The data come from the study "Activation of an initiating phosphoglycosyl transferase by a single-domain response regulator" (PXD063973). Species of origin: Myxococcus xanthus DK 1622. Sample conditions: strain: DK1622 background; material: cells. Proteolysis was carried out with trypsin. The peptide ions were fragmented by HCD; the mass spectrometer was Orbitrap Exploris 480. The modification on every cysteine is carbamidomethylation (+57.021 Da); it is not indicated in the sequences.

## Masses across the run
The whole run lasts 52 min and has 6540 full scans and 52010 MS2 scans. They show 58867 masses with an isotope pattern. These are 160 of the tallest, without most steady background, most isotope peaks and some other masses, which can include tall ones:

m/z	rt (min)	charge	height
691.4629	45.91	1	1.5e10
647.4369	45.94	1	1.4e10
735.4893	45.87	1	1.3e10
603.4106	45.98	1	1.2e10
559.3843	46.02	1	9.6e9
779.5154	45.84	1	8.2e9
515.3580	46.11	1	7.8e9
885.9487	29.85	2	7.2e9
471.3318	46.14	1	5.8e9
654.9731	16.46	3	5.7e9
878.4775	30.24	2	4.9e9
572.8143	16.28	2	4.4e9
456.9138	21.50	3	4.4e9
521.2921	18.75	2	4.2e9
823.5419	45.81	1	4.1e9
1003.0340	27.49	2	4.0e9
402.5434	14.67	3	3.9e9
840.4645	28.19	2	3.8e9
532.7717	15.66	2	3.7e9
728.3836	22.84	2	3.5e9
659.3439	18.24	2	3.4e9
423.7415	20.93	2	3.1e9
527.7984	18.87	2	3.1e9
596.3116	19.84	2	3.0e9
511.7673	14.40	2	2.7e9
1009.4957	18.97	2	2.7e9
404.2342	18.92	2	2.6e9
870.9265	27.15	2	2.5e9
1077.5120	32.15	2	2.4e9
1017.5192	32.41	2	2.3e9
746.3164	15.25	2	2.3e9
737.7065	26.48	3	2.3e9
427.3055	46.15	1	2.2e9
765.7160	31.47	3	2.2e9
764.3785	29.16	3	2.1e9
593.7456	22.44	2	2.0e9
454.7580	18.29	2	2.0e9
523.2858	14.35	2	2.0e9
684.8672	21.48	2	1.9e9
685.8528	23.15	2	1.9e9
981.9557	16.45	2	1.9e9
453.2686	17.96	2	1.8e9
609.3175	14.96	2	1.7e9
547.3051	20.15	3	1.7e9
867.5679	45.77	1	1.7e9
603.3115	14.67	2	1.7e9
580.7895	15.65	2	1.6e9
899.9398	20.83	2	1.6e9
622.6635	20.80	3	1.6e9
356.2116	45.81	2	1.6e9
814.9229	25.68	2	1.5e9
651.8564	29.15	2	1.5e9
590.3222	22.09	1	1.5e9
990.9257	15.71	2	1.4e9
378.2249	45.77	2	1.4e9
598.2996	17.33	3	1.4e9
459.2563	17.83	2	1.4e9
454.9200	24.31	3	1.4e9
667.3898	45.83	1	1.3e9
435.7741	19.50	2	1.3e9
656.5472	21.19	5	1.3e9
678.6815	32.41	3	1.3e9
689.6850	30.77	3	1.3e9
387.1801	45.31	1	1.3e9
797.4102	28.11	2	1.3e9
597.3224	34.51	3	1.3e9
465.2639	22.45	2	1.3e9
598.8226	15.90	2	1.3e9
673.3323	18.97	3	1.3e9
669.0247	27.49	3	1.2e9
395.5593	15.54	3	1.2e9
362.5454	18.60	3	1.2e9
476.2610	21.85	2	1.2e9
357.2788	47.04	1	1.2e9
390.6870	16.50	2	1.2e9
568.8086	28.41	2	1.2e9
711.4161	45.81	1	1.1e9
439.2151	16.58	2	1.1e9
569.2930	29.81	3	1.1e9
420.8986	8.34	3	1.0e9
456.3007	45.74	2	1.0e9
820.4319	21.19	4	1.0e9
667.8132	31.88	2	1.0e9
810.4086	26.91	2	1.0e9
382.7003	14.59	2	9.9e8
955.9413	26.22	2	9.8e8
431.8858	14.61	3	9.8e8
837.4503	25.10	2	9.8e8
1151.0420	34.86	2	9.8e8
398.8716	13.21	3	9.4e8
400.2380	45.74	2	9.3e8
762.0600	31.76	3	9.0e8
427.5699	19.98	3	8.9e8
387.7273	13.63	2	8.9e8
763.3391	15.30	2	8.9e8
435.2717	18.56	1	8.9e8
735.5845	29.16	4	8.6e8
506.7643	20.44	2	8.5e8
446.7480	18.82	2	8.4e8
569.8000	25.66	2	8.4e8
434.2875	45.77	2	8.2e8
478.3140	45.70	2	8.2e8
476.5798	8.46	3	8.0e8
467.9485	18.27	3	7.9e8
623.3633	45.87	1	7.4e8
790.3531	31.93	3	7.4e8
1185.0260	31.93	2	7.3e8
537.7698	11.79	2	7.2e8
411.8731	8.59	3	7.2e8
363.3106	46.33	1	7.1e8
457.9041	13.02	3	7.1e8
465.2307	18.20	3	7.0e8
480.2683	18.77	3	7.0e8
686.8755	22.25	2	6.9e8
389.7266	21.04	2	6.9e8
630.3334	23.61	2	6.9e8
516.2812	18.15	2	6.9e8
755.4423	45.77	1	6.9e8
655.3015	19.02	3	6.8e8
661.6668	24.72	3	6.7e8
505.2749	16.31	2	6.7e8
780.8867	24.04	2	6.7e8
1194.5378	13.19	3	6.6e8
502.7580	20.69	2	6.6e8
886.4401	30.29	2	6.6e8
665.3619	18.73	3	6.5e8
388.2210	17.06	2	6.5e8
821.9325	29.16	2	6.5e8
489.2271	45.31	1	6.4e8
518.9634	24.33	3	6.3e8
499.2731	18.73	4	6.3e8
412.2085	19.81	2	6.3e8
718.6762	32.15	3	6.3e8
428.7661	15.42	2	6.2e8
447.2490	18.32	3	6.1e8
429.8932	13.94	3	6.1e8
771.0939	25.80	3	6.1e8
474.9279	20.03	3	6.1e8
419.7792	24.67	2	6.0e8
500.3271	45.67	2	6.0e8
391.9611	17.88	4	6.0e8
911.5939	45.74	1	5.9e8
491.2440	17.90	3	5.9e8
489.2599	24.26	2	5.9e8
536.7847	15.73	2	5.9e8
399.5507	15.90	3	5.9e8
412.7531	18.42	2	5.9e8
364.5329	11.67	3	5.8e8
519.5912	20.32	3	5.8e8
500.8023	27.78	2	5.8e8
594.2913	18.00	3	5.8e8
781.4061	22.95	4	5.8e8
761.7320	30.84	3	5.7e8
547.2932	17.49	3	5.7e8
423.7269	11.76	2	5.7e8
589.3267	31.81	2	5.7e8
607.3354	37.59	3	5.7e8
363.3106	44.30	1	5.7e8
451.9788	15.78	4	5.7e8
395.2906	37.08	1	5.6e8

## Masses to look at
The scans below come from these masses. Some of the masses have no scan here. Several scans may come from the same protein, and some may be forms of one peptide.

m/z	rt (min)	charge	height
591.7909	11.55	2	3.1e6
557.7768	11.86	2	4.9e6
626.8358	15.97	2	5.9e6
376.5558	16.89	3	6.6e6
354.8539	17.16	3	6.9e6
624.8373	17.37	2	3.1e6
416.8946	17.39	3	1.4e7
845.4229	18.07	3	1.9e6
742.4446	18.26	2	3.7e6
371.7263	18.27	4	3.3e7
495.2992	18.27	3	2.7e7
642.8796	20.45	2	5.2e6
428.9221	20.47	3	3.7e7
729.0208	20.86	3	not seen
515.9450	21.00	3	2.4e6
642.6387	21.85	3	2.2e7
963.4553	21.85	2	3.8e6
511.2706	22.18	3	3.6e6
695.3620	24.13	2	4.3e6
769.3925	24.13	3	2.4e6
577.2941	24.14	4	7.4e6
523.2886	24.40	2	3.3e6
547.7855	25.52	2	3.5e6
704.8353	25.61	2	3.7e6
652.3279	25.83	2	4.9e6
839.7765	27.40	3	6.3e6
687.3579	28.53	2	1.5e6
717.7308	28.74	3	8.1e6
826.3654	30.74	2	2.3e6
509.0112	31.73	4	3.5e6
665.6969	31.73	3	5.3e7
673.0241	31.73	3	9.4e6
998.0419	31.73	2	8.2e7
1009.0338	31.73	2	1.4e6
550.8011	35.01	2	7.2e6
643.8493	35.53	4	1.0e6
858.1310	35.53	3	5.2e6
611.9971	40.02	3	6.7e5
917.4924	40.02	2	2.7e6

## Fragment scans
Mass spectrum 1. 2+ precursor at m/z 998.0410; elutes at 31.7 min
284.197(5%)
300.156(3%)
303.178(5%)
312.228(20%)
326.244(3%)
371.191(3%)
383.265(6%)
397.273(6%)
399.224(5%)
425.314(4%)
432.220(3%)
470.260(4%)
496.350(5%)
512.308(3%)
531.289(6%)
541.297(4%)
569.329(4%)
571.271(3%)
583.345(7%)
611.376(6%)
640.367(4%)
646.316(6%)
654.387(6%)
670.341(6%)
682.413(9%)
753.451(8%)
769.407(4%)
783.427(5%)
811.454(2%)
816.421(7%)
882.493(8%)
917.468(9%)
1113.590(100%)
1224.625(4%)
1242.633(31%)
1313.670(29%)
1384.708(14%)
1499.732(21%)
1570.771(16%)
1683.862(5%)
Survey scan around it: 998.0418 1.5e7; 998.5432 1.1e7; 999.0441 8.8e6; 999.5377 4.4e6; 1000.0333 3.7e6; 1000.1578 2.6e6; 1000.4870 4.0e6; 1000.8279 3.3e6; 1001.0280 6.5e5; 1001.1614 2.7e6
Best hit: VLVLADAAEPVTGIDVEGAR (prob. 0.99)
What each peak is:
- 1113.590: y11
- 1242.633: y12
- 1313.670: y13
- 1499.732: y15
- 312.228: b3
- 1570.771: y16
- 1384.708: y14
- 682.413: b7
- 917.468: y9
- 882.493: b9
- 753.451: b8
- 816.421: y8
- 531.289: y5
- 611.376: b6
- 646.316: y6
- 303.178: y3
- 496.350: b5
- 284.197: int(VLA)
- 1683.862: y17
- 399.224: int(VLAD)
- 425.314: b4
- 1224.625: y12-H2O
- 326.244: int(LVL)
- 432.220: y4
- 300.156: int(LAD)
- 371.191: int(LADA)

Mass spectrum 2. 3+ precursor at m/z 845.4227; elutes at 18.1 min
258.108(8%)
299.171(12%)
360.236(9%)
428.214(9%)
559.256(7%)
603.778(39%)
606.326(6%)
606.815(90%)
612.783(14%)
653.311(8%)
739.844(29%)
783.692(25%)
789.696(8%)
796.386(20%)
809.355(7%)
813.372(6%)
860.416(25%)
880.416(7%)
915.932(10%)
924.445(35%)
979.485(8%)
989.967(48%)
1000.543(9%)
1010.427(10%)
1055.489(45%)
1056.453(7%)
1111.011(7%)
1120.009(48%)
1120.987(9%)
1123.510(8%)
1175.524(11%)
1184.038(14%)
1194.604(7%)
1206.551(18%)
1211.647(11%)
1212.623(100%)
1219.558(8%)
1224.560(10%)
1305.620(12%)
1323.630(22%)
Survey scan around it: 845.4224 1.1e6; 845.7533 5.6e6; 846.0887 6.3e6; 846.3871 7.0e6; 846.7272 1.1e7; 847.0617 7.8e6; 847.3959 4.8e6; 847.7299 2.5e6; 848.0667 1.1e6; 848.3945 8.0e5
Best hit: GSAVNHDGASGGLTVPNGPSQQAVVSK (prob. 0.90)
What each peak is:
- 603.778: b14-H2O++
- 1323.630: b15
- 796.386: b18++
- 1206.551: b14-H2O
- 612.783: b14++
- 1305.620: b15-H2O
- 1211.647: y12
- 1010.427: b12
- 1224.560: b14
- 1000.543: y10
- 653.311: b15-H2O++
- 1123.510: b13
- 809.355: b9
- 606.326: y12++
Probable second peptide in the scan: VAQEMMQQISQEETTGDRDGKR, 3+, precursor 846.40. Ions: b3 299.171, y3 360.236, b4 428.214, b5 559.256

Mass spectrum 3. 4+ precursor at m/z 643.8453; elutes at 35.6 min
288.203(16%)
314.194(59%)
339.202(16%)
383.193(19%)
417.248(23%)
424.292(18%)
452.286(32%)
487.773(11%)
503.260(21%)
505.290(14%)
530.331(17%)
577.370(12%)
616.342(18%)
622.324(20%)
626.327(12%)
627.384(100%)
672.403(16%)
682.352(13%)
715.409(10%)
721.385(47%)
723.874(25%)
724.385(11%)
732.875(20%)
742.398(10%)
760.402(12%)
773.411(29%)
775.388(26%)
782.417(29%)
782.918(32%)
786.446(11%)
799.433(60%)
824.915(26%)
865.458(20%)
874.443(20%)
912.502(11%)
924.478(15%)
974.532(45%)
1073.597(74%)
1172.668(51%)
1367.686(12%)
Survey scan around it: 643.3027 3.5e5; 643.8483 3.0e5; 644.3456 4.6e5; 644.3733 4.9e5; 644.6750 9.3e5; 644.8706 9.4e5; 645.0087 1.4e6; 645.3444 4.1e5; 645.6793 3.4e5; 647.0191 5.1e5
Best hit: VPPALVGYIEAHGTGTPLGDPIELR (prob. 0.90)
What each peak is:
- 627.384: y5
- 799.433: y7
- 314.194: y5++
- 782.918: b16++ iso1
- 773.411: b16-H2O++
- 782.417: b16++
- 417.248: y3
- 383.193: int(PLGD)
- 530.331: y4
- 288.203: y2
- 505.290: y9++
- 626.327: y12-NH3++
- 577.370: b6
- 760.402: y22+++
- 724.385: y6-H2O
- 912.502: y8
- 742.398: y6

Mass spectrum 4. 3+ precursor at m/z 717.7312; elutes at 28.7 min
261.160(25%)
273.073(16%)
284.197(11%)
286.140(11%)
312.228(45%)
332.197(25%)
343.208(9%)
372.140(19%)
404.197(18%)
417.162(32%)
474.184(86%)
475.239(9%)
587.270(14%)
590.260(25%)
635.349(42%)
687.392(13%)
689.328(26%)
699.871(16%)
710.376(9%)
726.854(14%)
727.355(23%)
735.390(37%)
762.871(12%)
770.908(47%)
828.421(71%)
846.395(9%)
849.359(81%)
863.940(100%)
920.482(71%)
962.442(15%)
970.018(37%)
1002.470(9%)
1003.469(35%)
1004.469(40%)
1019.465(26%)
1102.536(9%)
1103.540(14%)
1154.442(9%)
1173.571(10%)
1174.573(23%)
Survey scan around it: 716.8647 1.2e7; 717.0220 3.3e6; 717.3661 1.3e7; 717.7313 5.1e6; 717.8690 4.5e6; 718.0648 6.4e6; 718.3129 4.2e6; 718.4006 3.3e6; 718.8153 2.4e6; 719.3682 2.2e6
Best hit: VLVLADAAEPVTGIDVEGARR (prob. 0.90)
What each peak is:
- 863.940: y17++
- 920.482: y18++
- 828.421: y16++
- 770.908: y15++
- 312.228: b3
- 635.349: y12++
- 970.018: y19++
- 735.390: y14++
- 699.871: y13++
- 687.392: y6
- 284.197: int(VLA)
- 286.140: int(GID)

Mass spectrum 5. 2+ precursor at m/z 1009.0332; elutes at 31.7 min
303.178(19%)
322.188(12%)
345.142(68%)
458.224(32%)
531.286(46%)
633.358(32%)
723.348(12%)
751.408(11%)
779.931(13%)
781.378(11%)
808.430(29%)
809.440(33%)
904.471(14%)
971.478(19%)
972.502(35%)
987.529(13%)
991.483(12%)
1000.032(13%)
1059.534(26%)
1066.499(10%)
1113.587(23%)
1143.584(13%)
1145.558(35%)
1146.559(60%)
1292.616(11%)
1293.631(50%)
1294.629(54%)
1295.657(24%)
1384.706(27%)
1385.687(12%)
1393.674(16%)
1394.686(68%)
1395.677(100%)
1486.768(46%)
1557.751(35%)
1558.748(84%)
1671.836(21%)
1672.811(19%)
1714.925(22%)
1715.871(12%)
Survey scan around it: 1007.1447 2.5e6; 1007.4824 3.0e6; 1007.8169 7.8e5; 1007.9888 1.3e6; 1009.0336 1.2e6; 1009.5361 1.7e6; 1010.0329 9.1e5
Best hit: VLVLADAAEPVTGIDVEGAR + a sodium ion in place of a proton (+21.982 Da) (site open) (prob. 0.40); else something else (prob. 0.60)
What each peak is:
- 531.286: y5
- 1486.768: b15
- 633.358: b6
- 1384.706: y14
- 1295.657: y13-H2O
- 1113.587: y11
- 303.178: y3
- 904.471: b9
- 1000.032: parent-H2O++

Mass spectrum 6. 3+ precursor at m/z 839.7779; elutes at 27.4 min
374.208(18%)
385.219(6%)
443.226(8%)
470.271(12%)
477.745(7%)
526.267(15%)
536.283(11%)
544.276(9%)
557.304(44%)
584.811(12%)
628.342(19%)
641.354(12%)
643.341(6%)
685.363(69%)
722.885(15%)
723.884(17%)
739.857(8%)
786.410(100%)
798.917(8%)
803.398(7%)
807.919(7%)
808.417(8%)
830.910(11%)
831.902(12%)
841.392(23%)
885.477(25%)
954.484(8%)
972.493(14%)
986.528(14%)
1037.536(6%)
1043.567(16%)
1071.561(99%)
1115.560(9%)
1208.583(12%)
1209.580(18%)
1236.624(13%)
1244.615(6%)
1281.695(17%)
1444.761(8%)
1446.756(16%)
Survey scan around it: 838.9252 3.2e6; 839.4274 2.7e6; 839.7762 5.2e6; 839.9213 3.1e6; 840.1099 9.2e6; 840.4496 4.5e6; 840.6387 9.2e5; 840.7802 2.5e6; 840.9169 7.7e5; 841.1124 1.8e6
Best hit: MAGIRPTGSTVPLYSTVTGAPIDGR (prob. 0.90)
What each peak is:
- 786.410: y8
- 1071.561: b11
- 685.363: y7
- 557.304: y5
- 885.477: y9
- 628.342: y6
- 374.208: int(PLY)
- 1281.695: b13
- 723.884: y14++
- 1043.567: a11
- 1446.756: y14
- 722.885: b14++
- 972.493: b10
- 986.528: y10
- 1236.624: y12
- 641.354: b13++
- 584.811: b12++
- 536.283: b11++
- 808.417: b16-NH3++
- 443.226: y4-NH3
- 954.484: b10-H2O
- 1444.761: b14
- 477.745: b10-H2O++
- 807.919: b16-H2O++

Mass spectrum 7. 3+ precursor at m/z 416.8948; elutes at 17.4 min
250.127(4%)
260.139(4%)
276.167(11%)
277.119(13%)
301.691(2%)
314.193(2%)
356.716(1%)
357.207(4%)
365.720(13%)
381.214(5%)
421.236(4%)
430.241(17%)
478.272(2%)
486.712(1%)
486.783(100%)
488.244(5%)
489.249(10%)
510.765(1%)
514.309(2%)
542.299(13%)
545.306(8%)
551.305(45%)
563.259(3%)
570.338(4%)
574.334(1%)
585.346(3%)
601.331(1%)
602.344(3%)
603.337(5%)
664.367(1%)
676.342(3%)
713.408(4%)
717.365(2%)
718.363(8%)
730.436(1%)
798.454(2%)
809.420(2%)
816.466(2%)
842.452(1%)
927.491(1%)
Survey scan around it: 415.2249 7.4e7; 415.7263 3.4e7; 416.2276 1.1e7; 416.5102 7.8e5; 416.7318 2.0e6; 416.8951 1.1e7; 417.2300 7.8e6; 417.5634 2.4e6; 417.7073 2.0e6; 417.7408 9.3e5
Best hit: FELEQATVRR (prob. 0.99)
What each peak is:
- 486.783: y8++
- 551.305: y9++
- 430.241: y7++
- 277.119: b2
- 542.299: y9-H2O++
- 365.720: y6++
- 713.408: y6-NH3
- 357.207: y6-NH3++
- 421.236: y7-H2O++
- 585.346: y5-NH3
- 514.309: y4-NH3
- 478.272: y8-NH3++
- 314.193: y2-NH3
- 301.691: y5++
- 730.436: y6
- 356.716: y6-H2O++
- 842.452: y7-NH3

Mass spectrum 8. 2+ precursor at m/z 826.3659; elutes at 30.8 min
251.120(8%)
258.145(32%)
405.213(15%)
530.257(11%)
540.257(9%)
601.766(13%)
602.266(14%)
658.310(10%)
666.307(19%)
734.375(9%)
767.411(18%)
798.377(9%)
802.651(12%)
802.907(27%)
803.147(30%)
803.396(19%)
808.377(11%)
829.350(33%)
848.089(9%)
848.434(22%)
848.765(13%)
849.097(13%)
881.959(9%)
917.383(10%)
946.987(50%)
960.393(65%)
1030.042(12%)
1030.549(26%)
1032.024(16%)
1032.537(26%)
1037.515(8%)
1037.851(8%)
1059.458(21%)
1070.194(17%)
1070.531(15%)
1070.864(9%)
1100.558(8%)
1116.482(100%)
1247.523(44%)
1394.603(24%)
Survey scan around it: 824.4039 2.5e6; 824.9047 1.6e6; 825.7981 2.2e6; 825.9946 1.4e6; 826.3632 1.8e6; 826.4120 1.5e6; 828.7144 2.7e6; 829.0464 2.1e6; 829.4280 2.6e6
Best hit: TGVFMGVMSSDYMAR (prob. 0.99)
What each peak is:
- 1116.482: y10
- 960.393: y8
- 1247.523: y11
- 829.350: y7
- 258.145: b3
- 1394.603: y12
- 1059.458: y9
- 405.213: b4
- 540.257: y4

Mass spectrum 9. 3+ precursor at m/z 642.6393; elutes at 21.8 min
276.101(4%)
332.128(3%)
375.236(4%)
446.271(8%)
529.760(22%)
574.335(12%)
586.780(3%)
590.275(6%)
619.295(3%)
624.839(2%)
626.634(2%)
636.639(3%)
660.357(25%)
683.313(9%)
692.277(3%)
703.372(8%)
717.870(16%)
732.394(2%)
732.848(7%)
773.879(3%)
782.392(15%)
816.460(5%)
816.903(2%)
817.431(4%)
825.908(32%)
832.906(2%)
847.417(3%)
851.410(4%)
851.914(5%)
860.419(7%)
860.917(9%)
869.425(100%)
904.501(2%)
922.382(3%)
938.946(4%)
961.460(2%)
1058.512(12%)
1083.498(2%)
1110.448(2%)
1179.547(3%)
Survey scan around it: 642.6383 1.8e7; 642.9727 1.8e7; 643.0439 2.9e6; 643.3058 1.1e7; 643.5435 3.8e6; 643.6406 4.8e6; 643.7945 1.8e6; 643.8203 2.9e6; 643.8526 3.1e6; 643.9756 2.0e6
Best hit: GMSSEDARFELEQATVR (prob. 0.99)
What each peak is:
- 869.425: y15++
- 825.908: y14++
- 660.357: y11++
- 717.870: y12++
- 782.392: y13++
- 574.335: y5
- 860.917: y15-NH3++
- 703.372: y6
- 446.271: y4
- 860.419: y15-H2O++
- 816.460: y7
- 276.101: b3
- 375.236: y3
- 636.639: parent-H2O+++
- 773.879: y13-NH3++
- 624.839: y10++
- 816.903: y14-H2O++
- 1110.448: b10

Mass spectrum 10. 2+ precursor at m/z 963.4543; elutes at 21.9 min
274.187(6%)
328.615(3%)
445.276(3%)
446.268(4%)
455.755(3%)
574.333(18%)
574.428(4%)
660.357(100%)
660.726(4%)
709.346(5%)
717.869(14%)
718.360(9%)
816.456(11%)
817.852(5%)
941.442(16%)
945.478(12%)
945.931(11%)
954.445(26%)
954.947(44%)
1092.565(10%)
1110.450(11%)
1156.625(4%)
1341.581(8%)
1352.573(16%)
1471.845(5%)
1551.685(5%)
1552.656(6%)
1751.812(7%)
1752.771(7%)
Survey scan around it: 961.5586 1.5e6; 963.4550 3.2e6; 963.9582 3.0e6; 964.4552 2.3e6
The same neutral mass as scan 9, at another charge and at about the same time. Recurring here: that scan's b10, y4, y5, y7, y11++ and y12++.
Best hit: GMSSEDARFELEQATVR (prob. 0.99)
What each peak is:
- 660.357: y11++
- 954.947: parent-NH3++
- 954.445: parent-H2O++
- 574.333: y5
- 1352.573: b12
- 717.869: y12++
- 816.456: y7
- 1110.450: b10
- 1092.565: y9
- 274.187: y2
- 709.346: y12-NH3++
- 817.852: b15-H2O++
- 1551.685: b14
- 446.268: y4

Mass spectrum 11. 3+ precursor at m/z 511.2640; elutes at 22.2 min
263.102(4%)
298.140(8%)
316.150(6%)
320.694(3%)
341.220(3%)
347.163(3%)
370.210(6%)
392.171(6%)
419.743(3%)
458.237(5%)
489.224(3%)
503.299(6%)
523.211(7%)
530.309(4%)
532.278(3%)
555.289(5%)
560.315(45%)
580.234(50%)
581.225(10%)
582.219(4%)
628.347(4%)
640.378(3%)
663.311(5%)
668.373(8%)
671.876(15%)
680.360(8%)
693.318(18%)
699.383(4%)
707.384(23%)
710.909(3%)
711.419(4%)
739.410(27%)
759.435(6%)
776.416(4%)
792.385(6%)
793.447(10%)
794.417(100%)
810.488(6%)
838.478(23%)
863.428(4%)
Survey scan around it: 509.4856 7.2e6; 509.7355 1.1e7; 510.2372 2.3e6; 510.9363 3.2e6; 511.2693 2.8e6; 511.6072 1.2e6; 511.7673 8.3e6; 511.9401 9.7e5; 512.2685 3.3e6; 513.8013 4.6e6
Best hit: ARTEPIAVIGMGCR with an M+1 precursor (prob. 0.90)
What each peak is:
- 580.234: y5
- 739.410: b7
- 838.478: b8
- 693.318: y6
- 668.373: b6
- 523.211: y4
- 810.488: a8
- 392.171: y3
- 370.210: b7++
- 792.385: y7
- 458.237: b4
- 555.289: b5
- 711.419: a7
- 863.428: y8
- 419.743: b8++
- 640.378: a6
- 347.163: y6++
- 341.220: int(AVIG)

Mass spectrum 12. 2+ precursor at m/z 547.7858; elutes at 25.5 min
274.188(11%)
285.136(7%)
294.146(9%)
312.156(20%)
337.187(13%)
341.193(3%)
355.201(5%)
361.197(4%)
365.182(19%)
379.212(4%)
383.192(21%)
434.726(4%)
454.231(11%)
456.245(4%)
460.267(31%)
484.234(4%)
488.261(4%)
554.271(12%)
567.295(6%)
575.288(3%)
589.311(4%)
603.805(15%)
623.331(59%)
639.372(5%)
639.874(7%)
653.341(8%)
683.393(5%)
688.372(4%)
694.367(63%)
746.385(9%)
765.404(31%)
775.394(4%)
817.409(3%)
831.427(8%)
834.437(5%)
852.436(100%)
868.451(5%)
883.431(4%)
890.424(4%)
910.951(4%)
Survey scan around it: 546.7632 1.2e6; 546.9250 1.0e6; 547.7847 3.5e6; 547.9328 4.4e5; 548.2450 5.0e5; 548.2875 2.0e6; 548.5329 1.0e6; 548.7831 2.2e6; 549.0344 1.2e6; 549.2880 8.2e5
Best hit: ELSAAYWVR (prob. 0.99)
What each peak is:
- 852.436: y7
- 694.367: y5
- 623.331: y4
- 765.404: y6
- 460.267: y3
- 383.192: b4-H2O
- 312.156: b3-H2O
- 274.188: y2
- 454.231: b5-H2O
Probable second peptide in the scan: FHSNQSADVFHMGQNAADWTFHGK, 5+, precursor 547.25. Ions: b2 285.136, y3 341.193, y4 488.261, y5 589.311, y6 775.394

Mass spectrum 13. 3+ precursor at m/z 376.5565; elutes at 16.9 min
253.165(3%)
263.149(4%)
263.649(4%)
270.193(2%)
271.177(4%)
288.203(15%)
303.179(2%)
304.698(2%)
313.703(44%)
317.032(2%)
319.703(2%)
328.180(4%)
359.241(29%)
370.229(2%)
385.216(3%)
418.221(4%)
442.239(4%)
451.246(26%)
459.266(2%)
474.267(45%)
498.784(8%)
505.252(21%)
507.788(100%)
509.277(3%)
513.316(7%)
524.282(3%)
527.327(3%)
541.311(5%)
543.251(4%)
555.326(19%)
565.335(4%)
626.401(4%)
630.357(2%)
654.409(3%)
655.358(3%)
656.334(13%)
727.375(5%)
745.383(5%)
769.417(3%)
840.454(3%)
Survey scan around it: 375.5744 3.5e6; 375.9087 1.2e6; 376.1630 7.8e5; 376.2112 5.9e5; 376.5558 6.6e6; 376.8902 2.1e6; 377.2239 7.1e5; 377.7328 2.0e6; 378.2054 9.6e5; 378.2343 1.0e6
Best hit: ILRDGVDALR (prob. 0.99)
What each peak is:
- 507.788: y9++
- 474.267: y4
- 359.241: y3
- 451.246: y8++
- 555.326: b5
- 288.203: y2
- 498.784: y9-H2O++
- 745.383: y7
- 727.375: y7-H2O
- 271.177: y2-NH3
- 442.239: y8-H2O++
- 840.454: b8
- 385.216: b7++
- 769.417: b7
- 527.327: a5
- 630.357: y6
- 270.193: y2-H2O

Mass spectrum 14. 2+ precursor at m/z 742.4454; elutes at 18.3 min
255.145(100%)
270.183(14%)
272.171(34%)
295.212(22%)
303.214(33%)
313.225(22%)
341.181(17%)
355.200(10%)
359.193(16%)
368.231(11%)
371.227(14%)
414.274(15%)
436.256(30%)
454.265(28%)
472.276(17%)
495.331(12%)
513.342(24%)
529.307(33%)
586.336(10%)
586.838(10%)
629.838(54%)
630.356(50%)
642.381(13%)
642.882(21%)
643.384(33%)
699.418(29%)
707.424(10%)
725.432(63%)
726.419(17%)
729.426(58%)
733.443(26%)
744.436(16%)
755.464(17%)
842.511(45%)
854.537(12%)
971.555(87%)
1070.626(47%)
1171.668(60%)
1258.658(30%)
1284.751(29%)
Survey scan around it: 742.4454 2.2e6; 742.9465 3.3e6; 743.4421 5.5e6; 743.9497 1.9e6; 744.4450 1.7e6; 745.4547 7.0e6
Best hit: AKLTVEIVTPEKR (prob. 0.99)
What each peak is:
- 971.555: y8
- 1171.668: y10
- 729.426: y6
- 630.356: y5
- 1070.626: y9
- 842.511: y7
- 529.307: y4
- 303.214: y2
- 1284.751: y11
- 733.443: parent-H2O++
- 513.342: b5
- 313.225: b3
- 295.212: b3-H2O
- 642.882: y11++
- 755.464: b7
- 414.274: b4
- 642.381: b6
- 854.537: b8
- 495.331: b5-H2O
- 355.200: int(PEK)
- 586.838: y10++ iso1
- 586.336: y10++

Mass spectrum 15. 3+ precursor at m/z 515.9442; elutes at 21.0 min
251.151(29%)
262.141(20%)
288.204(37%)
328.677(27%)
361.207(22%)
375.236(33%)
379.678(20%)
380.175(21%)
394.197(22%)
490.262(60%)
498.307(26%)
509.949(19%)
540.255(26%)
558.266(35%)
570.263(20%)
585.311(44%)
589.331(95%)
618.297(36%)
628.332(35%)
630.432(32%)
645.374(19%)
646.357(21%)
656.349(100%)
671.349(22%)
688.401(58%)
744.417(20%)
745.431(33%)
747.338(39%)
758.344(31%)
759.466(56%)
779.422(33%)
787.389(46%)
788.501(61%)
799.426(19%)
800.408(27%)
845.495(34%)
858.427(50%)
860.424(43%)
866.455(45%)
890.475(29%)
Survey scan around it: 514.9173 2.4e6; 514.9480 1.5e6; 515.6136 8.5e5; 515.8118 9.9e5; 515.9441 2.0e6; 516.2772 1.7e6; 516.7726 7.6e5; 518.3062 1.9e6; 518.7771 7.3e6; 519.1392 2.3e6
Best hit: RVSGQGAMAVVDLSR (prob. 0.99)
What each peak is:
- 656.349: b7
- 589.331: y5
- 490.262: y4
- 688.401: y6
- 858.427: b9
- 787.389: b8
- 585.311: b6
- 375.236: y3
- 890.475: y8
- 328.677: b7++
- 394.197: b8++

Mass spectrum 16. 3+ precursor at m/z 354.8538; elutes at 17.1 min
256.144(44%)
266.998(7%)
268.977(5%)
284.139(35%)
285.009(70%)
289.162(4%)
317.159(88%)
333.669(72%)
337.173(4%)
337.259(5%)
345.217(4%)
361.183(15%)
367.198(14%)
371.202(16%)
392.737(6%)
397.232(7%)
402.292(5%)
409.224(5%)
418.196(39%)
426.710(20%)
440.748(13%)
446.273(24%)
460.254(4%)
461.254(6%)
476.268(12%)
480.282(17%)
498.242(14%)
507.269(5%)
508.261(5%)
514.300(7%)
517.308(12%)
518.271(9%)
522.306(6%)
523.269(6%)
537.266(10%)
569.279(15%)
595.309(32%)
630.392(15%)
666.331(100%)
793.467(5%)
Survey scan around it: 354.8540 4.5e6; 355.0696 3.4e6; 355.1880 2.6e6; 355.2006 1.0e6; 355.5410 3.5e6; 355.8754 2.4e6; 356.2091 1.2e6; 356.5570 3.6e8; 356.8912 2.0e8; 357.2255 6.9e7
Best hit: IPWPAHEGR (prob. 0.99)
What each peak is:
- 666.331: y6
- 317.159: y8+++
- 333.669: y6++
- 418.196: y7-NH3++
- 426.710: y7++
- 569.279: y5
- 361.183: y3
- 498.242: y4
- 476.268: b4-H2O

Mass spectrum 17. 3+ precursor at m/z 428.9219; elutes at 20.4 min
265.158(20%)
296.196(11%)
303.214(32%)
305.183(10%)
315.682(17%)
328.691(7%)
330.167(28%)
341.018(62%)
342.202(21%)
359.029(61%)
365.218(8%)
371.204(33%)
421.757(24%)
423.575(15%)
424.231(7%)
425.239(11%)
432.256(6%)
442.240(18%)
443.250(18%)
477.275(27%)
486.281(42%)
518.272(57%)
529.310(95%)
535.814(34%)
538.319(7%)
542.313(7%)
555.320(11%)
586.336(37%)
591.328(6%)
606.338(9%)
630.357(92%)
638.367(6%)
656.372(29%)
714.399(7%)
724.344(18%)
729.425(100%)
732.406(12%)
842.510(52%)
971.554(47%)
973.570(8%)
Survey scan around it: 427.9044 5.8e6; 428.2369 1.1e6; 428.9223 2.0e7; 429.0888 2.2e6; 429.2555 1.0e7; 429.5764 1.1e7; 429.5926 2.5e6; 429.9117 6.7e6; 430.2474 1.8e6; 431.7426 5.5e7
Against scan 14, this peptide measures about 199.13 Da lighter. The peaks in common include scan 14's y2, y4, y5, y6, y7, y8 and y10++. Shifted by that mass: that scan's b6 to 443.250 (b4 here).
Best hit: LTVEIVTPEKR (prob. 0.99)
What each peak is:
- 729.425: y6
- 529.310: y4
- 630.357: y5
- 842.510: y7
- 971.554: y8
- 486.281: y8++
- 586.336: y10++
- 535.814: y9++
- 303.214: y2
- 330.167: int(TVE)
- 477.275: y8-H2O++
- 421.757: y7++
- 342.202: int(VEI)
- 265.158: y4++
- 443.250: b4
- 315.682: y5++
- 296.196: b3-H2O
- 425.239: b4-H2O
- 365.218: y6++
- 538.319: b5-H2O
- 432.256: y3

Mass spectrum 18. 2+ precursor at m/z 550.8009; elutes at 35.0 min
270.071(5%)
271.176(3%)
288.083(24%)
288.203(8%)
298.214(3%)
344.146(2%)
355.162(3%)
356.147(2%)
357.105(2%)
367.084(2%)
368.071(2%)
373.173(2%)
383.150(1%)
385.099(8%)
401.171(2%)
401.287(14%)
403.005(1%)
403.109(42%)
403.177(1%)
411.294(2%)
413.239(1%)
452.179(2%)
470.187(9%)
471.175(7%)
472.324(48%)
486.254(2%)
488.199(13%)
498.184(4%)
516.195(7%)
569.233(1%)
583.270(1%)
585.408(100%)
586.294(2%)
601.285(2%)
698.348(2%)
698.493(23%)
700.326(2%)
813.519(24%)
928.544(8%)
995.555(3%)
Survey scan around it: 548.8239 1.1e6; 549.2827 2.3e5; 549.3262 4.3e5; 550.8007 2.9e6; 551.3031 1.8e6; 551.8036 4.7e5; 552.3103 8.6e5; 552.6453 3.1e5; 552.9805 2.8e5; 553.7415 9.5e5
Best hit: DGDDILALIR (prob. 0.99)
What each peak is:
- 585.408: y5
- 472.324: y4
- 403.109: b4
- 288.083: b3
- 813.519: y7
- 698.493: y6
- 401.287: y3
- 488.199: a5
- 928.544: y8
- 288.203: y2
- 385.099: b4-H2O
- 516.195: b5
- 270.071: b3-H2O
- 498.184: b5-H2O
- 298.214: int(ILA)
- 271.176: y2-NH3
- 344.146: int(DDI)
- 411.294: int(ILAL)
- 413.239: int(DILA)

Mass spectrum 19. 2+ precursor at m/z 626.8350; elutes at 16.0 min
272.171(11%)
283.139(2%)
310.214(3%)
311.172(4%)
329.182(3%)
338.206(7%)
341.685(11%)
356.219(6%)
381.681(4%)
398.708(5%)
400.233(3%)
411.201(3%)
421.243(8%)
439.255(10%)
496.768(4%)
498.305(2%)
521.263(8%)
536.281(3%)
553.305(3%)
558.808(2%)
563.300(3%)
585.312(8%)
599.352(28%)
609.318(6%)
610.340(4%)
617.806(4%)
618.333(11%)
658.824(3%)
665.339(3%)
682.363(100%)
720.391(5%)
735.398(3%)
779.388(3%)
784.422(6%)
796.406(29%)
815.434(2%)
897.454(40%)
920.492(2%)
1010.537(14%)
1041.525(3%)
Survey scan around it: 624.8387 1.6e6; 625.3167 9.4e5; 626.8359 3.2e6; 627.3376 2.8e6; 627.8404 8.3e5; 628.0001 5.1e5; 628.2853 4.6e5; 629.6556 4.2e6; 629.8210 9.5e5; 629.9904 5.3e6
Best hit: ELLTNPGQQPR (prob. 0.99)
What each peak is:
- 682.363: y6
- 897.454: y8
- 796.406: y7
- 1010.537: y9
- 341.685: y6++
- 272.171: y2
- 439.255: b4-H2O
- 585.312: y5
- 338.206: b3-H2O
- 356.219: b3
- 398.708: y7++
- 311.172: int(LTN-H2O)
- 496.768: y9-H2O++
- 553.305: b5-H2O
- 665.339: y6-NH3
- 329.182: int(LTN)
- 411.201: int(PGQQ)
- 400.233: y3
- 779.388: y7-NH3
- 283.139: int(PGQ)

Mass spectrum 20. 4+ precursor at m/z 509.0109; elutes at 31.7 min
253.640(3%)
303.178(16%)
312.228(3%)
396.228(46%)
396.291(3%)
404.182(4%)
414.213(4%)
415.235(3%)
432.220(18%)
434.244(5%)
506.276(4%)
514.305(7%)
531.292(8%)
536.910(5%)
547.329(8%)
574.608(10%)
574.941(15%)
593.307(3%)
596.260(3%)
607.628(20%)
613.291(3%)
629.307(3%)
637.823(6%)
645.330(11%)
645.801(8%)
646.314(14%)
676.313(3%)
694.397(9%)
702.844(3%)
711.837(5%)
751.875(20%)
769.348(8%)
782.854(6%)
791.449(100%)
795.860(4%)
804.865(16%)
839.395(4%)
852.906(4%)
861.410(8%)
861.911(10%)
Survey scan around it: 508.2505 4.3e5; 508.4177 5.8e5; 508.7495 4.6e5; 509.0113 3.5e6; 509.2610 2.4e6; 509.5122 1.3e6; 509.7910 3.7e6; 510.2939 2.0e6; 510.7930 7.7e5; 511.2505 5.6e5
Best hit: VLVLADAAEPVTGIDVEGAR, carrying a calcium ion in place of two protons (+37.947 Da) at an undetermined site (prob. 0.40); else something else (prob. 0.60)
What each peak is:
- 432.220: y4
- 303.178: y3
- 804.865: y16++
- 646.314: y6
- 861.911: y17++ iso1
- 769.348: y15++
- 531.292: y5
- 861.410: y17++
- 711.837: y14++
- 795.860: y16-H2O++
- 414.213: y4-H2O
- 852.906: y17-NH3++
- 676.313: y13++
- 312.228: b3

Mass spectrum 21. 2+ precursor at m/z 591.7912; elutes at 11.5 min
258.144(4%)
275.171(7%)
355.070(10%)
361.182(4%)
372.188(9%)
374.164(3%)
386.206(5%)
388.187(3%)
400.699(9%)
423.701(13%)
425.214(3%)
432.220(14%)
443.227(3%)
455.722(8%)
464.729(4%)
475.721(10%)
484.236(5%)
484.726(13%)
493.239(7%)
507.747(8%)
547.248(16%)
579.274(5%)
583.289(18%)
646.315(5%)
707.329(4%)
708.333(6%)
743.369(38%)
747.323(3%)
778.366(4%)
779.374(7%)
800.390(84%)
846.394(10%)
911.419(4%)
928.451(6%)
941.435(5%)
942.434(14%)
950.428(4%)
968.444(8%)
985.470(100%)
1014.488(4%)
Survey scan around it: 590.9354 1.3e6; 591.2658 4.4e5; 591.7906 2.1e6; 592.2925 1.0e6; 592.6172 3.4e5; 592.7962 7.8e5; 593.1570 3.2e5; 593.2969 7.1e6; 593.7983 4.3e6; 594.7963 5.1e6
Best hit: QLYAQDTTSR (prob. 0.90)
What each peak is:
- 583.289: parent-NH3++
- 579.274: y5
- 941.435: y8
- 707.329: y6
- 778.366: y7
- 388.187: b3-NH3

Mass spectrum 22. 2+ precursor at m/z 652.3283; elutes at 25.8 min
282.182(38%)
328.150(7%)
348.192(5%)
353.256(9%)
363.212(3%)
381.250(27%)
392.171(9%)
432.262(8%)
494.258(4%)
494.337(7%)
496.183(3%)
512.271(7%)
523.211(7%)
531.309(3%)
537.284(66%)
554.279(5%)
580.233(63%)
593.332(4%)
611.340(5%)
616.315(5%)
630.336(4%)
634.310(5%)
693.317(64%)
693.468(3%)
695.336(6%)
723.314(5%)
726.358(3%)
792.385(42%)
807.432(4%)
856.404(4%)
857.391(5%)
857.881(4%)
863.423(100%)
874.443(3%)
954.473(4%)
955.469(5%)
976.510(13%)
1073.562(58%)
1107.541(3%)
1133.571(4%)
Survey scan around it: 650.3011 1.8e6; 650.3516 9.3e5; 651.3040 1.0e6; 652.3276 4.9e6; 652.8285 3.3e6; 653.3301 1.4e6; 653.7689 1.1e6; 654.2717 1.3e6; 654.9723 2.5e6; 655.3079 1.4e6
Best hit: TEPIAVIGMGCR (prob. 0.99)
What each peak is:
- 863.423: y8
- 537.284: y10++
- 693.317: y6
- 580.233: y5
- 1073.562: y10
- 792.385: y7
- 282.182: int(PIA)
- 381.250: int(PIAV)
- 976.510: y9
- 392.171: y3
- 328.150: b3
- 523.211: y4
- 494.337: int(PIAVI)
- 512.271: b5
- 611.340: b6
- 494.258: b5-H2O
- 593.332: b6-H2O

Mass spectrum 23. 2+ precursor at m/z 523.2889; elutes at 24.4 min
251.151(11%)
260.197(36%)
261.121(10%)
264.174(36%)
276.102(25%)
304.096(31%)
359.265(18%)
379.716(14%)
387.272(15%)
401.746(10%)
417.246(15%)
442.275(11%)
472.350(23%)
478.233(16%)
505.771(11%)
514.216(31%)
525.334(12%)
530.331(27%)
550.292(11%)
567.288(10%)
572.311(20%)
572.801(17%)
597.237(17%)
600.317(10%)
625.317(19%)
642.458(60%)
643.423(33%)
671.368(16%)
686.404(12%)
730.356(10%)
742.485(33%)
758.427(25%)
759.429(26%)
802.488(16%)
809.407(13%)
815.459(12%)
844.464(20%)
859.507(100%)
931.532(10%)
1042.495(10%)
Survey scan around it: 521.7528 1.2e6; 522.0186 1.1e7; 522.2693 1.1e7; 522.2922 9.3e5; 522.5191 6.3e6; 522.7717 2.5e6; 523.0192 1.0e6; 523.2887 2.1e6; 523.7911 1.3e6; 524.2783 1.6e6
Best hit: GEGCGILVLK (prob. 0.99)
What each peak is:
- 859.507: y8
- 642.458: y6
- 260.197: y2
- 472.350: y4
- 359.265: y3
- 802.488: y7
- 401.746: y7++

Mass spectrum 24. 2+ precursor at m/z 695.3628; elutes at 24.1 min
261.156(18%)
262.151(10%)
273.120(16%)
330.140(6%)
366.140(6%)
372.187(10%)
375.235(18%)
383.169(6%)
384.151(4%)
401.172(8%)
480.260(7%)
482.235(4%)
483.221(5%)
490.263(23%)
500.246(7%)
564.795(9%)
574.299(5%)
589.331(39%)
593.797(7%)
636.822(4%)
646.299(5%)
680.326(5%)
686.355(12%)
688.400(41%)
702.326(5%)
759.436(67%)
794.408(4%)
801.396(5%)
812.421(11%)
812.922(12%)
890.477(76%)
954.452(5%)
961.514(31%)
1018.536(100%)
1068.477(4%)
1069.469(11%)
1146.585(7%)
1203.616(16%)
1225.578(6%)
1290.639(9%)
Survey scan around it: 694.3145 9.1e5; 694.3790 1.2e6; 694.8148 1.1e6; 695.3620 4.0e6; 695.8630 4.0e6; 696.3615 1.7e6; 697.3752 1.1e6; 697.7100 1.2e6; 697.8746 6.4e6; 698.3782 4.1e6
Against scan 15, this peptide measures about 156.10 Da lighter. Shared peaks include that scan's y3, y4, y5, y6 and y8. Shifted by that mass: scan 15's b7 to 500.246 (b6 here), b9 to 702.326 (b8 here).
Best hit: VSGQGAMAVVDLSR (prob. 0.99)
What each peak is:
- 1018.536: y10
- 890.477: y8
- 759.436: y7
- 688.400: y6
- 589.331: y5
- 961.514: y9
- 490.263: y4
- 375.235: y3
- 1203.616: y12
- 273.120: int(SGQ)
- 686.355: parent-H2O++
- 372.187: b4
- 262.151: y2
- 1290.639: y13
- 564.795: y11-H2O++
- 593.797: y12-NH3++
- 1146.585: y11
- 500.246: b6
- 330.140: int(SGQG)
- 702.326: b8
- 801.396: b9
- 483.221: b6-NH3
- 482.235: b6-H2O
- 636.822: y13-H2O++

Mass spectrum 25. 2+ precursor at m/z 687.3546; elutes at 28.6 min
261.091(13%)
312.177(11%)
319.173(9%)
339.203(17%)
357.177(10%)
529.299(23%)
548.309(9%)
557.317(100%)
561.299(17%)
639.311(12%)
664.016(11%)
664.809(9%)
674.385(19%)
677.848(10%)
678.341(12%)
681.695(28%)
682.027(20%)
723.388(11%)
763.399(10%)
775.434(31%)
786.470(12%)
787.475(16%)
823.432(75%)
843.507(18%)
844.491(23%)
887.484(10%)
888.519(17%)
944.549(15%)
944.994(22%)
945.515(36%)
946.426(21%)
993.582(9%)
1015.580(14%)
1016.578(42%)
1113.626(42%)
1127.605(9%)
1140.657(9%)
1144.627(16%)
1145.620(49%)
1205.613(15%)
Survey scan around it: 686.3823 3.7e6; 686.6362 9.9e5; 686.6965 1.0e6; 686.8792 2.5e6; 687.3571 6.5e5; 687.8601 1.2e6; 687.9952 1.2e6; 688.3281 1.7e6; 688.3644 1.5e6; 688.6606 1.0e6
Best hit: MEPGALTLIESGR (prob. 0.90)
What each peak is:
- 557.317: y11++
- 1016.578: y10
- 1113.626: y11
- 775.434: y7
- 674.385: y6
- 888.519: y8
- 561.299: y5
- 339.203: int(PGAL)
- 261.091: b2
- 548.309: y11-H2O++
- 319.173: y3

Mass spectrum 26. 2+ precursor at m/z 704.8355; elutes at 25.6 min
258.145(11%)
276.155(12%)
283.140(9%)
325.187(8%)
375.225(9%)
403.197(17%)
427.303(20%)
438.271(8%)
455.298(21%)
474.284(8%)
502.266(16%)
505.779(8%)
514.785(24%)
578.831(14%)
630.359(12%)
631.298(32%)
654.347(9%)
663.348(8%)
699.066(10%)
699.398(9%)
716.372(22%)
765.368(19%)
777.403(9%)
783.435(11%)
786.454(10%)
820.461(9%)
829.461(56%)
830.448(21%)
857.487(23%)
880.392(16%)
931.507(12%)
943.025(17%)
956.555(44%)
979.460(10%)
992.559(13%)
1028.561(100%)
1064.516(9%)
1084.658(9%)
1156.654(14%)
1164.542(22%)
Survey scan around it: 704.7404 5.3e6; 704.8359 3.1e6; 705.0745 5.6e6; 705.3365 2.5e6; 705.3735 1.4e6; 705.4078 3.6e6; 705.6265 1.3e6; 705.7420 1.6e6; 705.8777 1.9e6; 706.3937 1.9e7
Best hit: FPGGAVDGPSYWR (prob. 0.90)
What each peak is:
- 631.298: y12++
- 1164.542: y11
- 765.368: y6
- 880.392: y7
- 979.460: y8

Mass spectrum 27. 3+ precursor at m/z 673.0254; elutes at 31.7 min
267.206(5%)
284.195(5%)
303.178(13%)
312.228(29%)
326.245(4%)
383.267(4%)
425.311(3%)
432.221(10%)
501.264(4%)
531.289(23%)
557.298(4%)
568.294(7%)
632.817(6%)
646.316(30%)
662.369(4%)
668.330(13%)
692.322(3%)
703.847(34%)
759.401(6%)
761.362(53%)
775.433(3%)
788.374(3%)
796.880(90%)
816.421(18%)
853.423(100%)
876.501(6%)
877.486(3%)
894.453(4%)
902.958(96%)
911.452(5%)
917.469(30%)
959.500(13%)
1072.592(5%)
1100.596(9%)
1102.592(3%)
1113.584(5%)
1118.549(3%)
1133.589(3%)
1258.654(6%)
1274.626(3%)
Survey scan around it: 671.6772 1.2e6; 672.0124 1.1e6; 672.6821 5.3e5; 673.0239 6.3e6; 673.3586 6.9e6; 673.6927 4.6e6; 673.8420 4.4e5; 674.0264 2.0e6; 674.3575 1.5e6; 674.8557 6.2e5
Compared with scan 1, this peptide measures about 21.99 Da heavier. Shared peaks include that scan's b4, y3, y4, y5, y6, y8, y9 and y11.
Best hit: VLVLADAAEPVTGIDVEGAR plus a sodium ion in place of a proton (+21.982 Da), site not determined (prob. 0.90)
What each peak is:
- 853.423: y17++
- 902.958: y18++
- 796.880: y16++
- 761.362: y15++
- 703.847: y14++
- 917.469: y9
- 646.316: y6
- 312.228: b3
- 531.289: y5
- 816.421: y8
- 668.330: y13++
- 303.178: y3
- 959.500: y19++
- 432.221: y4
- 1100.596: b11
- 759.401: y7
- 632.817: y12++
- 1113.584: y11
- 284.195: int(VLA)
- 557.298: y11++
- 326.245: int(LVL)
- 425.311: b4
- 788.374: y16-NH3++

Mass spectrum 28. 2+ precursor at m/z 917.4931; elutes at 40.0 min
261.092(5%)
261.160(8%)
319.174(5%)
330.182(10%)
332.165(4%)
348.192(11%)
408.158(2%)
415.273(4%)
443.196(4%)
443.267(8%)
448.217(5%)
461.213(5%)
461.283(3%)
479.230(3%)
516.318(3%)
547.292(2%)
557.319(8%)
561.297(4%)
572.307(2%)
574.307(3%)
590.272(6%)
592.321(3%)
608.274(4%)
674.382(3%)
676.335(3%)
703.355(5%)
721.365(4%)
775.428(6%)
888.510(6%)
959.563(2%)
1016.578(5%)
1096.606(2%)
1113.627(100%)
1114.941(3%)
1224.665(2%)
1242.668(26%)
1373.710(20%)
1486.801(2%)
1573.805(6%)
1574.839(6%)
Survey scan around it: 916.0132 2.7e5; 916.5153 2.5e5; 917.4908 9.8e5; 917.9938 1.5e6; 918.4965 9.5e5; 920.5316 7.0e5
Against scan 25, the neutral mass is about 460.28 Da heavier. Shared peaks include scan 25's y3, y5, y6, y7, y8, y10, y11 and y11++. Moved by the same mass: that scan's b2 to 721.365 (b6 here).
Best hit: FLSLMEPGALTLIESGR (prob. 0.99)
What each peak is:
- 1113.627: y11
- 1242.668: y12
- 1373.710: y13
- 348.192: b3
- 330.182: b3-H2O
- 261.160: b2
- 557.319: y11++
- 443.267: b4-H2O
- 888.510: y8
- 775.428: y7
- 1573.805: y15
- 319.174: y3
- 703.355: b6-H2O
- 261.092: int(ME)
- 1016.578: y10
- 448.217: y4
- 332.165: int(SLM)
- 721.365: b6
- 561.297: y5
- 592.321: b5
- 461.283: b4
- 674.382: y6
- 574.307: b5-H2O
- 1486.801: y14
- 1224.665: y12-H2O
- 1096.606: y11-NH3
- 959.563: y9

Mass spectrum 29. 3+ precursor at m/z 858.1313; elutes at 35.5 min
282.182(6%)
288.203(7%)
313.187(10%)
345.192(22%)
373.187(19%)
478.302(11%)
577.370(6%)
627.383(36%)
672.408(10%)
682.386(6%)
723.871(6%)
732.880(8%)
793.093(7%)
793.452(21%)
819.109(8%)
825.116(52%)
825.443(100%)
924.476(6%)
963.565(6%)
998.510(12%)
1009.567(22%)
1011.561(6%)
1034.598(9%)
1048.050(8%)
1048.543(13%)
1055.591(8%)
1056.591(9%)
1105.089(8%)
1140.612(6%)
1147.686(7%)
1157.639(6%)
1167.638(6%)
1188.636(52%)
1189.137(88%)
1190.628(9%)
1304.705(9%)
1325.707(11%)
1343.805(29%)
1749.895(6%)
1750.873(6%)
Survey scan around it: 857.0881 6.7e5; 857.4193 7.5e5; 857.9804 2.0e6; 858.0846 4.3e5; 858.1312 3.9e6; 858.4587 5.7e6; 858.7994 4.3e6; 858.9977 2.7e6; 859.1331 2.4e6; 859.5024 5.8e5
Same neutral mass as scan 3, in a different charge state and at about the same time. Recurring here: that scan's b6, y2 and y5.
Best hit: VPPALVGYIEAHGTGTPLGDPIELR (prob. 0.90)
What each peak is:
- 1189.137: y23++ iso1
- 1188.636: y23++
- 627.383: y5
- 1009.567: y9
- 1048.543: y20++ iso1
- 998.510: y19++
- 478.302: b5
- 1325.707: y13
- 1304.705: b13
- 1190.628: b24-H2O++
- 1048.050: y20++
- 288.203: y2
- 577.370: b6
- 1167.638: y11
- 282.182: int(PAL)
Probable second peptide in the scan: APGFPVLAAVPHIIEGK, 2+, precursor 858.49. Ions: b4 373.187, y7 793.452, y9 963.565, y10 1034.598, y11 1147.686, y13 1343.805

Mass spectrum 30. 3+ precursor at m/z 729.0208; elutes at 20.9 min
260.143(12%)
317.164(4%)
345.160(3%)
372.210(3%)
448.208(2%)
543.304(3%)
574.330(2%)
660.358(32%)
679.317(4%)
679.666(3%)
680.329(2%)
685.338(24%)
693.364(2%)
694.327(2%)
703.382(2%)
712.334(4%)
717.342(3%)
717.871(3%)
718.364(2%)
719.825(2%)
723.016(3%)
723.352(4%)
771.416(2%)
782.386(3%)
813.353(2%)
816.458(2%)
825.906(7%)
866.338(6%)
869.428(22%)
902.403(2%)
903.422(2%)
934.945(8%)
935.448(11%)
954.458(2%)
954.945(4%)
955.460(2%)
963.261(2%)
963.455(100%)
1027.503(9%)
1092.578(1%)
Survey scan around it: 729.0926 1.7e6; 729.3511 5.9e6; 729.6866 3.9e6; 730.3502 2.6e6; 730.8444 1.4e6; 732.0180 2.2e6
Compared with scan 9, the neutral mass is about 259.14 Da heavier. Shared peaks include that scan's y5, y6, y7, y11++, y12++, y13++, y14++ and y15++.
Best hit: MKGMSSEDARFELEQATVR (prob. 0.99)
What each peak is:
- 963.455: y17++
- 660.358: y11++
- 685.338: y18+++
- 869.428: y15++
- 260.143: b2
- 935.448: y16++ iso1
- 1027.503: y18++
- 934.945: y16++
- 825.906: y14++
- 866.338: b8
- 723.352: parent-H2O+++ iso1
- 317.164: b3
- 954.945: y17-NH3++
- 782.386: y13++
- 723.016: parent-H2O+++
- 717.871: y12++
- 703.382: y6
- 816.458: y7
- 574.330: y5
- 448.208: b4
- 954.458: y17-H2O++
- 1092.578: y9

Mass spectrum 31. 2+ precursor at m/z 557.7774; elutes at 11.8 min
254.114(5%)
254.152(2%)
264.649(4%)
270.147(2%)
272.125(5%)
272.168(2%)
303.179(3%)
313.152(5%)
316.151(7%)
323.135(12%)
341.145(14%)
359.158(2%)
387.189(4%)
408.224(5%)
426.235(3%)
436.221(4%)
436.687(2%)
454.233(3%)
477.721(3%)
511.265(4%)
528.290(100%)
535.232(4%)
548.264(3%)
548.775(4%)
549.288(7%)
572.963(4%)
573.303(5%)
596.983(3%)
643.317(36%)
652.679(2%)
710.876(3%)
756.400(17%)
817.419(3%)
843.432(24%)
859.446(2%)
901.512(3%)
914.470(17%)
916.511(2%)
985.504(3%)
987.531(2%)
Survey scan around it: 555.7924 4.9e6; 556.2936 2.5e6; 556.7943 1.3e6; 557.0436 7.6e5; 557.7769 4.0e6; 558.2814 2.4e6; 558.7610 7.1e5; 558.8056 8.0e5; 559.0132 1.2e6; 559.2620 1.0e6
Best hit: EAASLDPQQR (prob. 0.99)
What each peak is:
- 528.290: y4
- 643.317: y5
- 843.432: y7
- 756.400: y6
- 914.470: y8
- 341.145: b4-H2O
- 316.151: int(SLD)
- 272.125: b3
- 254.114: b3-H2O
- 387.189: int(ASLD)
- 511.265: y4-NH3
- 548.775: parent-H2O++
- 454.233: b5-H2O
- 303.179: y2
- 985.504: y9
- 359.158: b4

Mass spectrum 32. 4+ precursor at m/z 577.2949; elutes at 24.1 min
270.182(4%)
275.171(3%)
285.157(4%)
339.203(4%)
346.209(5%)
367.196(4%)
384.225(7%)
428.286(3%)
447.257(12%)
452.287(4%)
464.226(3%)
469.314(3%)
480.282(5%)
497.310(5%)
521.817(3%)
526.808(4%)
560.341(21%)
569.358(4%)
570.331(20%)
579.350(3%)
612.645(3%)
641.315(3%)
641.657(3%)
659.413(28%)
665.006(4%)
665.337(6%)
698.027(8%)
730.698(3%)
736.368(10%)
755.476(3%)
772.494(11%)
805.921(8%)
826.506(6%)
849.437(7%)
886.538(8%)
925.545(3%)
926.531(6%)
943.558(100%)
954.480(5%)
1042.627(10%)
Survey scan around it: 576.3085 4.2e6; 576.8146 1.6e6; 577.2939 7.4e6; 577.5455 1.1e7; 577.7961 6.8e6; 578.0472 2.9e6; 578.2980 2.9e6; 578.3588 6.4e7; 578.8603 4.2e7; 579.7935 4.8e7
Best hit: VDVASHSPQMDPLRQDLLER (prob. 0.90)
What each peak is:
- 570.331: y9++
- 736.368: y19+++
- 805.921: y13++
- 698.027: y18+++
- 849.437: y14++
- 665.337: y17+++ iso1
- 367.196: b4-H2O
- 665.006: y17+++

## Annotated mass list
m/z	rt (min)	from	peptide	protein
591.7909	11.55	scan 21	QLYAQDTTSR	Polyketide synthase type I (Q1D3S9)
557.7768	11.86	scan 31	EAASLDPQQR	Polyketide synthase type I (Q1D3S9)
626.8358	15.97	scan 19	ELLTNPGQQPR	Polyketide synthase type I (Q1D3S9)
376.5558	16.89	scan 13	ILRDGVDALR	Polyketide synthase type I (Q1D3S9)
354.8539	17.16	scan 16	IPWPAHEGR	Polyketide synthase type I (Q1D3S9)
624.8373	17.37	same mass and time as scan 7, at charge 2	FELEQATVRR	atpC
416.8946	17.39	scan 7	FELEQATVRR	atpC
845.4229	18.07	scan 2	GSAVNHDGASGGLTVPNGPSQQAVVSK	Polyketide synthase type I (Q1D3S9)
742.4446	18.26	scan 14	AKLTVEIVTPEKR	atpC
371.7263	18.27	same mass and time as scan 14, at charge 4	AKLTVEIVTPEKR	atpC
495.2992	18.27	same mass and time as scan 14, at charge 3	AKLTVEIVTPEKR	atpC
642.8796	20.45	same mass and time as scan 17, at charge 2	LTVEIVTPEKR	atpC
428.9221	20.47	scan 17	LTVEIVTPEKR	atpC
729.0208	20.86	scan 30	MKGMSSEDARFELEQATVR	atpC
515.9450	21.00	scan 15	RVSGQGAMAVVDLSR	Polyketide synthase type I (Q1D3S9)
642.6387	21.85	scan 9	GMSSEDARFELEQATVR	atpC
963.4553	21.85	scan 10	GMSSEDARFELEQATVR	atpC
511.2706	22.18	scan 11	ARTEPIAVIGMGCR with an M+1 precursor	Polyketide synthase type I (Q1D3S9)
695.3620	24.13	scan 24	VSGQGAMAVVDLSR	Polyketide synthase type I (Q1D3S9)
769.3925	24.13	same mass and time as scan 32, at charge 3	VDVASHSPQMDPLRQDLLER	Polyketide synthase type I (Q1D3S9)
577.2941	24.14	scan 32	VDVASHSPQMDPLRQDLLER	Polyketide synthase type I (Q1D3S9)
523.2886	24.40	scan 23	GEGCGILVLK	Polyketide synthase type I (Q1D3S9)
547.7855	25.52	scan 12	ELSAAYWVR	Polyketide synthase type I (Q1D3S9)
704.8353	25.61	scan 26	FPGGAVDGPSYWR	Polyketide synthase type I (Q1D3S9)
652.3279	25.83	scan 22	TEPIAVIGMGCR	Polyketide synthase type I (Q1D3S9)
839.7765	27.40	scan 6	MAGIRPTGSTVPLYSTVTGAPIDGR	Polyketide synthase type I (Q1D3S9)
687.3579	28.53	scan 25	MEPGALTLIESGR	atpC
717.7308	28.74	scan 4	VLVLADAAEPVTGIDVEGARR	atpC
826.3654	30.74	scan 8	TGVFMGVMSSDYMAR	Polyketide synthase type I (Q1D3S9)
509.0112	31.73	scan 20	VLVLADAAEPVTGIDVEGAR + a calcium ion in place of two protons (+37.947 Da) (site open) (only a guess)	atpC, if the peptide is right
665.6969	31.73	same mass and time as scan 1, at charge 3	VLVLADAAEPVTGIDVEGAR	atpC
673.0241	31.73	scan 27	VLVLADAAEPVTGIDVEGAR with a sodium ion in place of a proton (+21.982 Da) (unlocalised)	atpC
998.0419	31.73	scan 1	VLVLADAAEPVTGIDVEGAR	atpC
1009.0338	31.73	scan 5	VLVLADAAEPVTGIDVEGAR with a sodium ion in place of a proton (+21.982 Da); the site is not settled (only a guess)	atpC, if the peptide is right
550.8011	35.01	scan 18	DGDDILALIR	Polyketide synthase type I (Q1D3S9)
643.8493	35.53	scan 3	VPPALVGYIEAHGTGTPLGDPIELR	Polyketide synthase type I (Q1D3S9)
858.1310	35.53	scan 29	VPPALVGYIEAHGTGTPLGDPIELR	Polyketide synthase type I (Q1D3S9)
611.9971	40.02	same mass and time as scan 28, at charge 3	FLSLMEPGALTLIESGR	atpC
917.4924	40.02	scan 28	FLSLMEPGALTLIESGR	atpC

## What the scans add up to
- Scans 1, 4, 7, 9, 10, 14, 17, 25, 27, 28 and 30: 9 peptides of ATP synthase epsilon chain (atpC, Q1CX38). These scans cover residues 2-14, 41-57, 75-95 and 104-123 of its 136 residues. Scans 5 and 20 may belong here too.
- Scans 2, 3, 6, 8, 11, 12, 13, 15, 16, 18, 19, 21, 22, 23, 24, 26, 29, 31 and 32: 18 peptides of Polyketide synthase type I (MXAN_4526, Q1D3S9). These scans cover residues 33-69, 117-126, 151-165, 273-282, 290-326, 333-357, 433-441, 582-591, 611-621, 688-702 and 755-808 of its 2146 residues.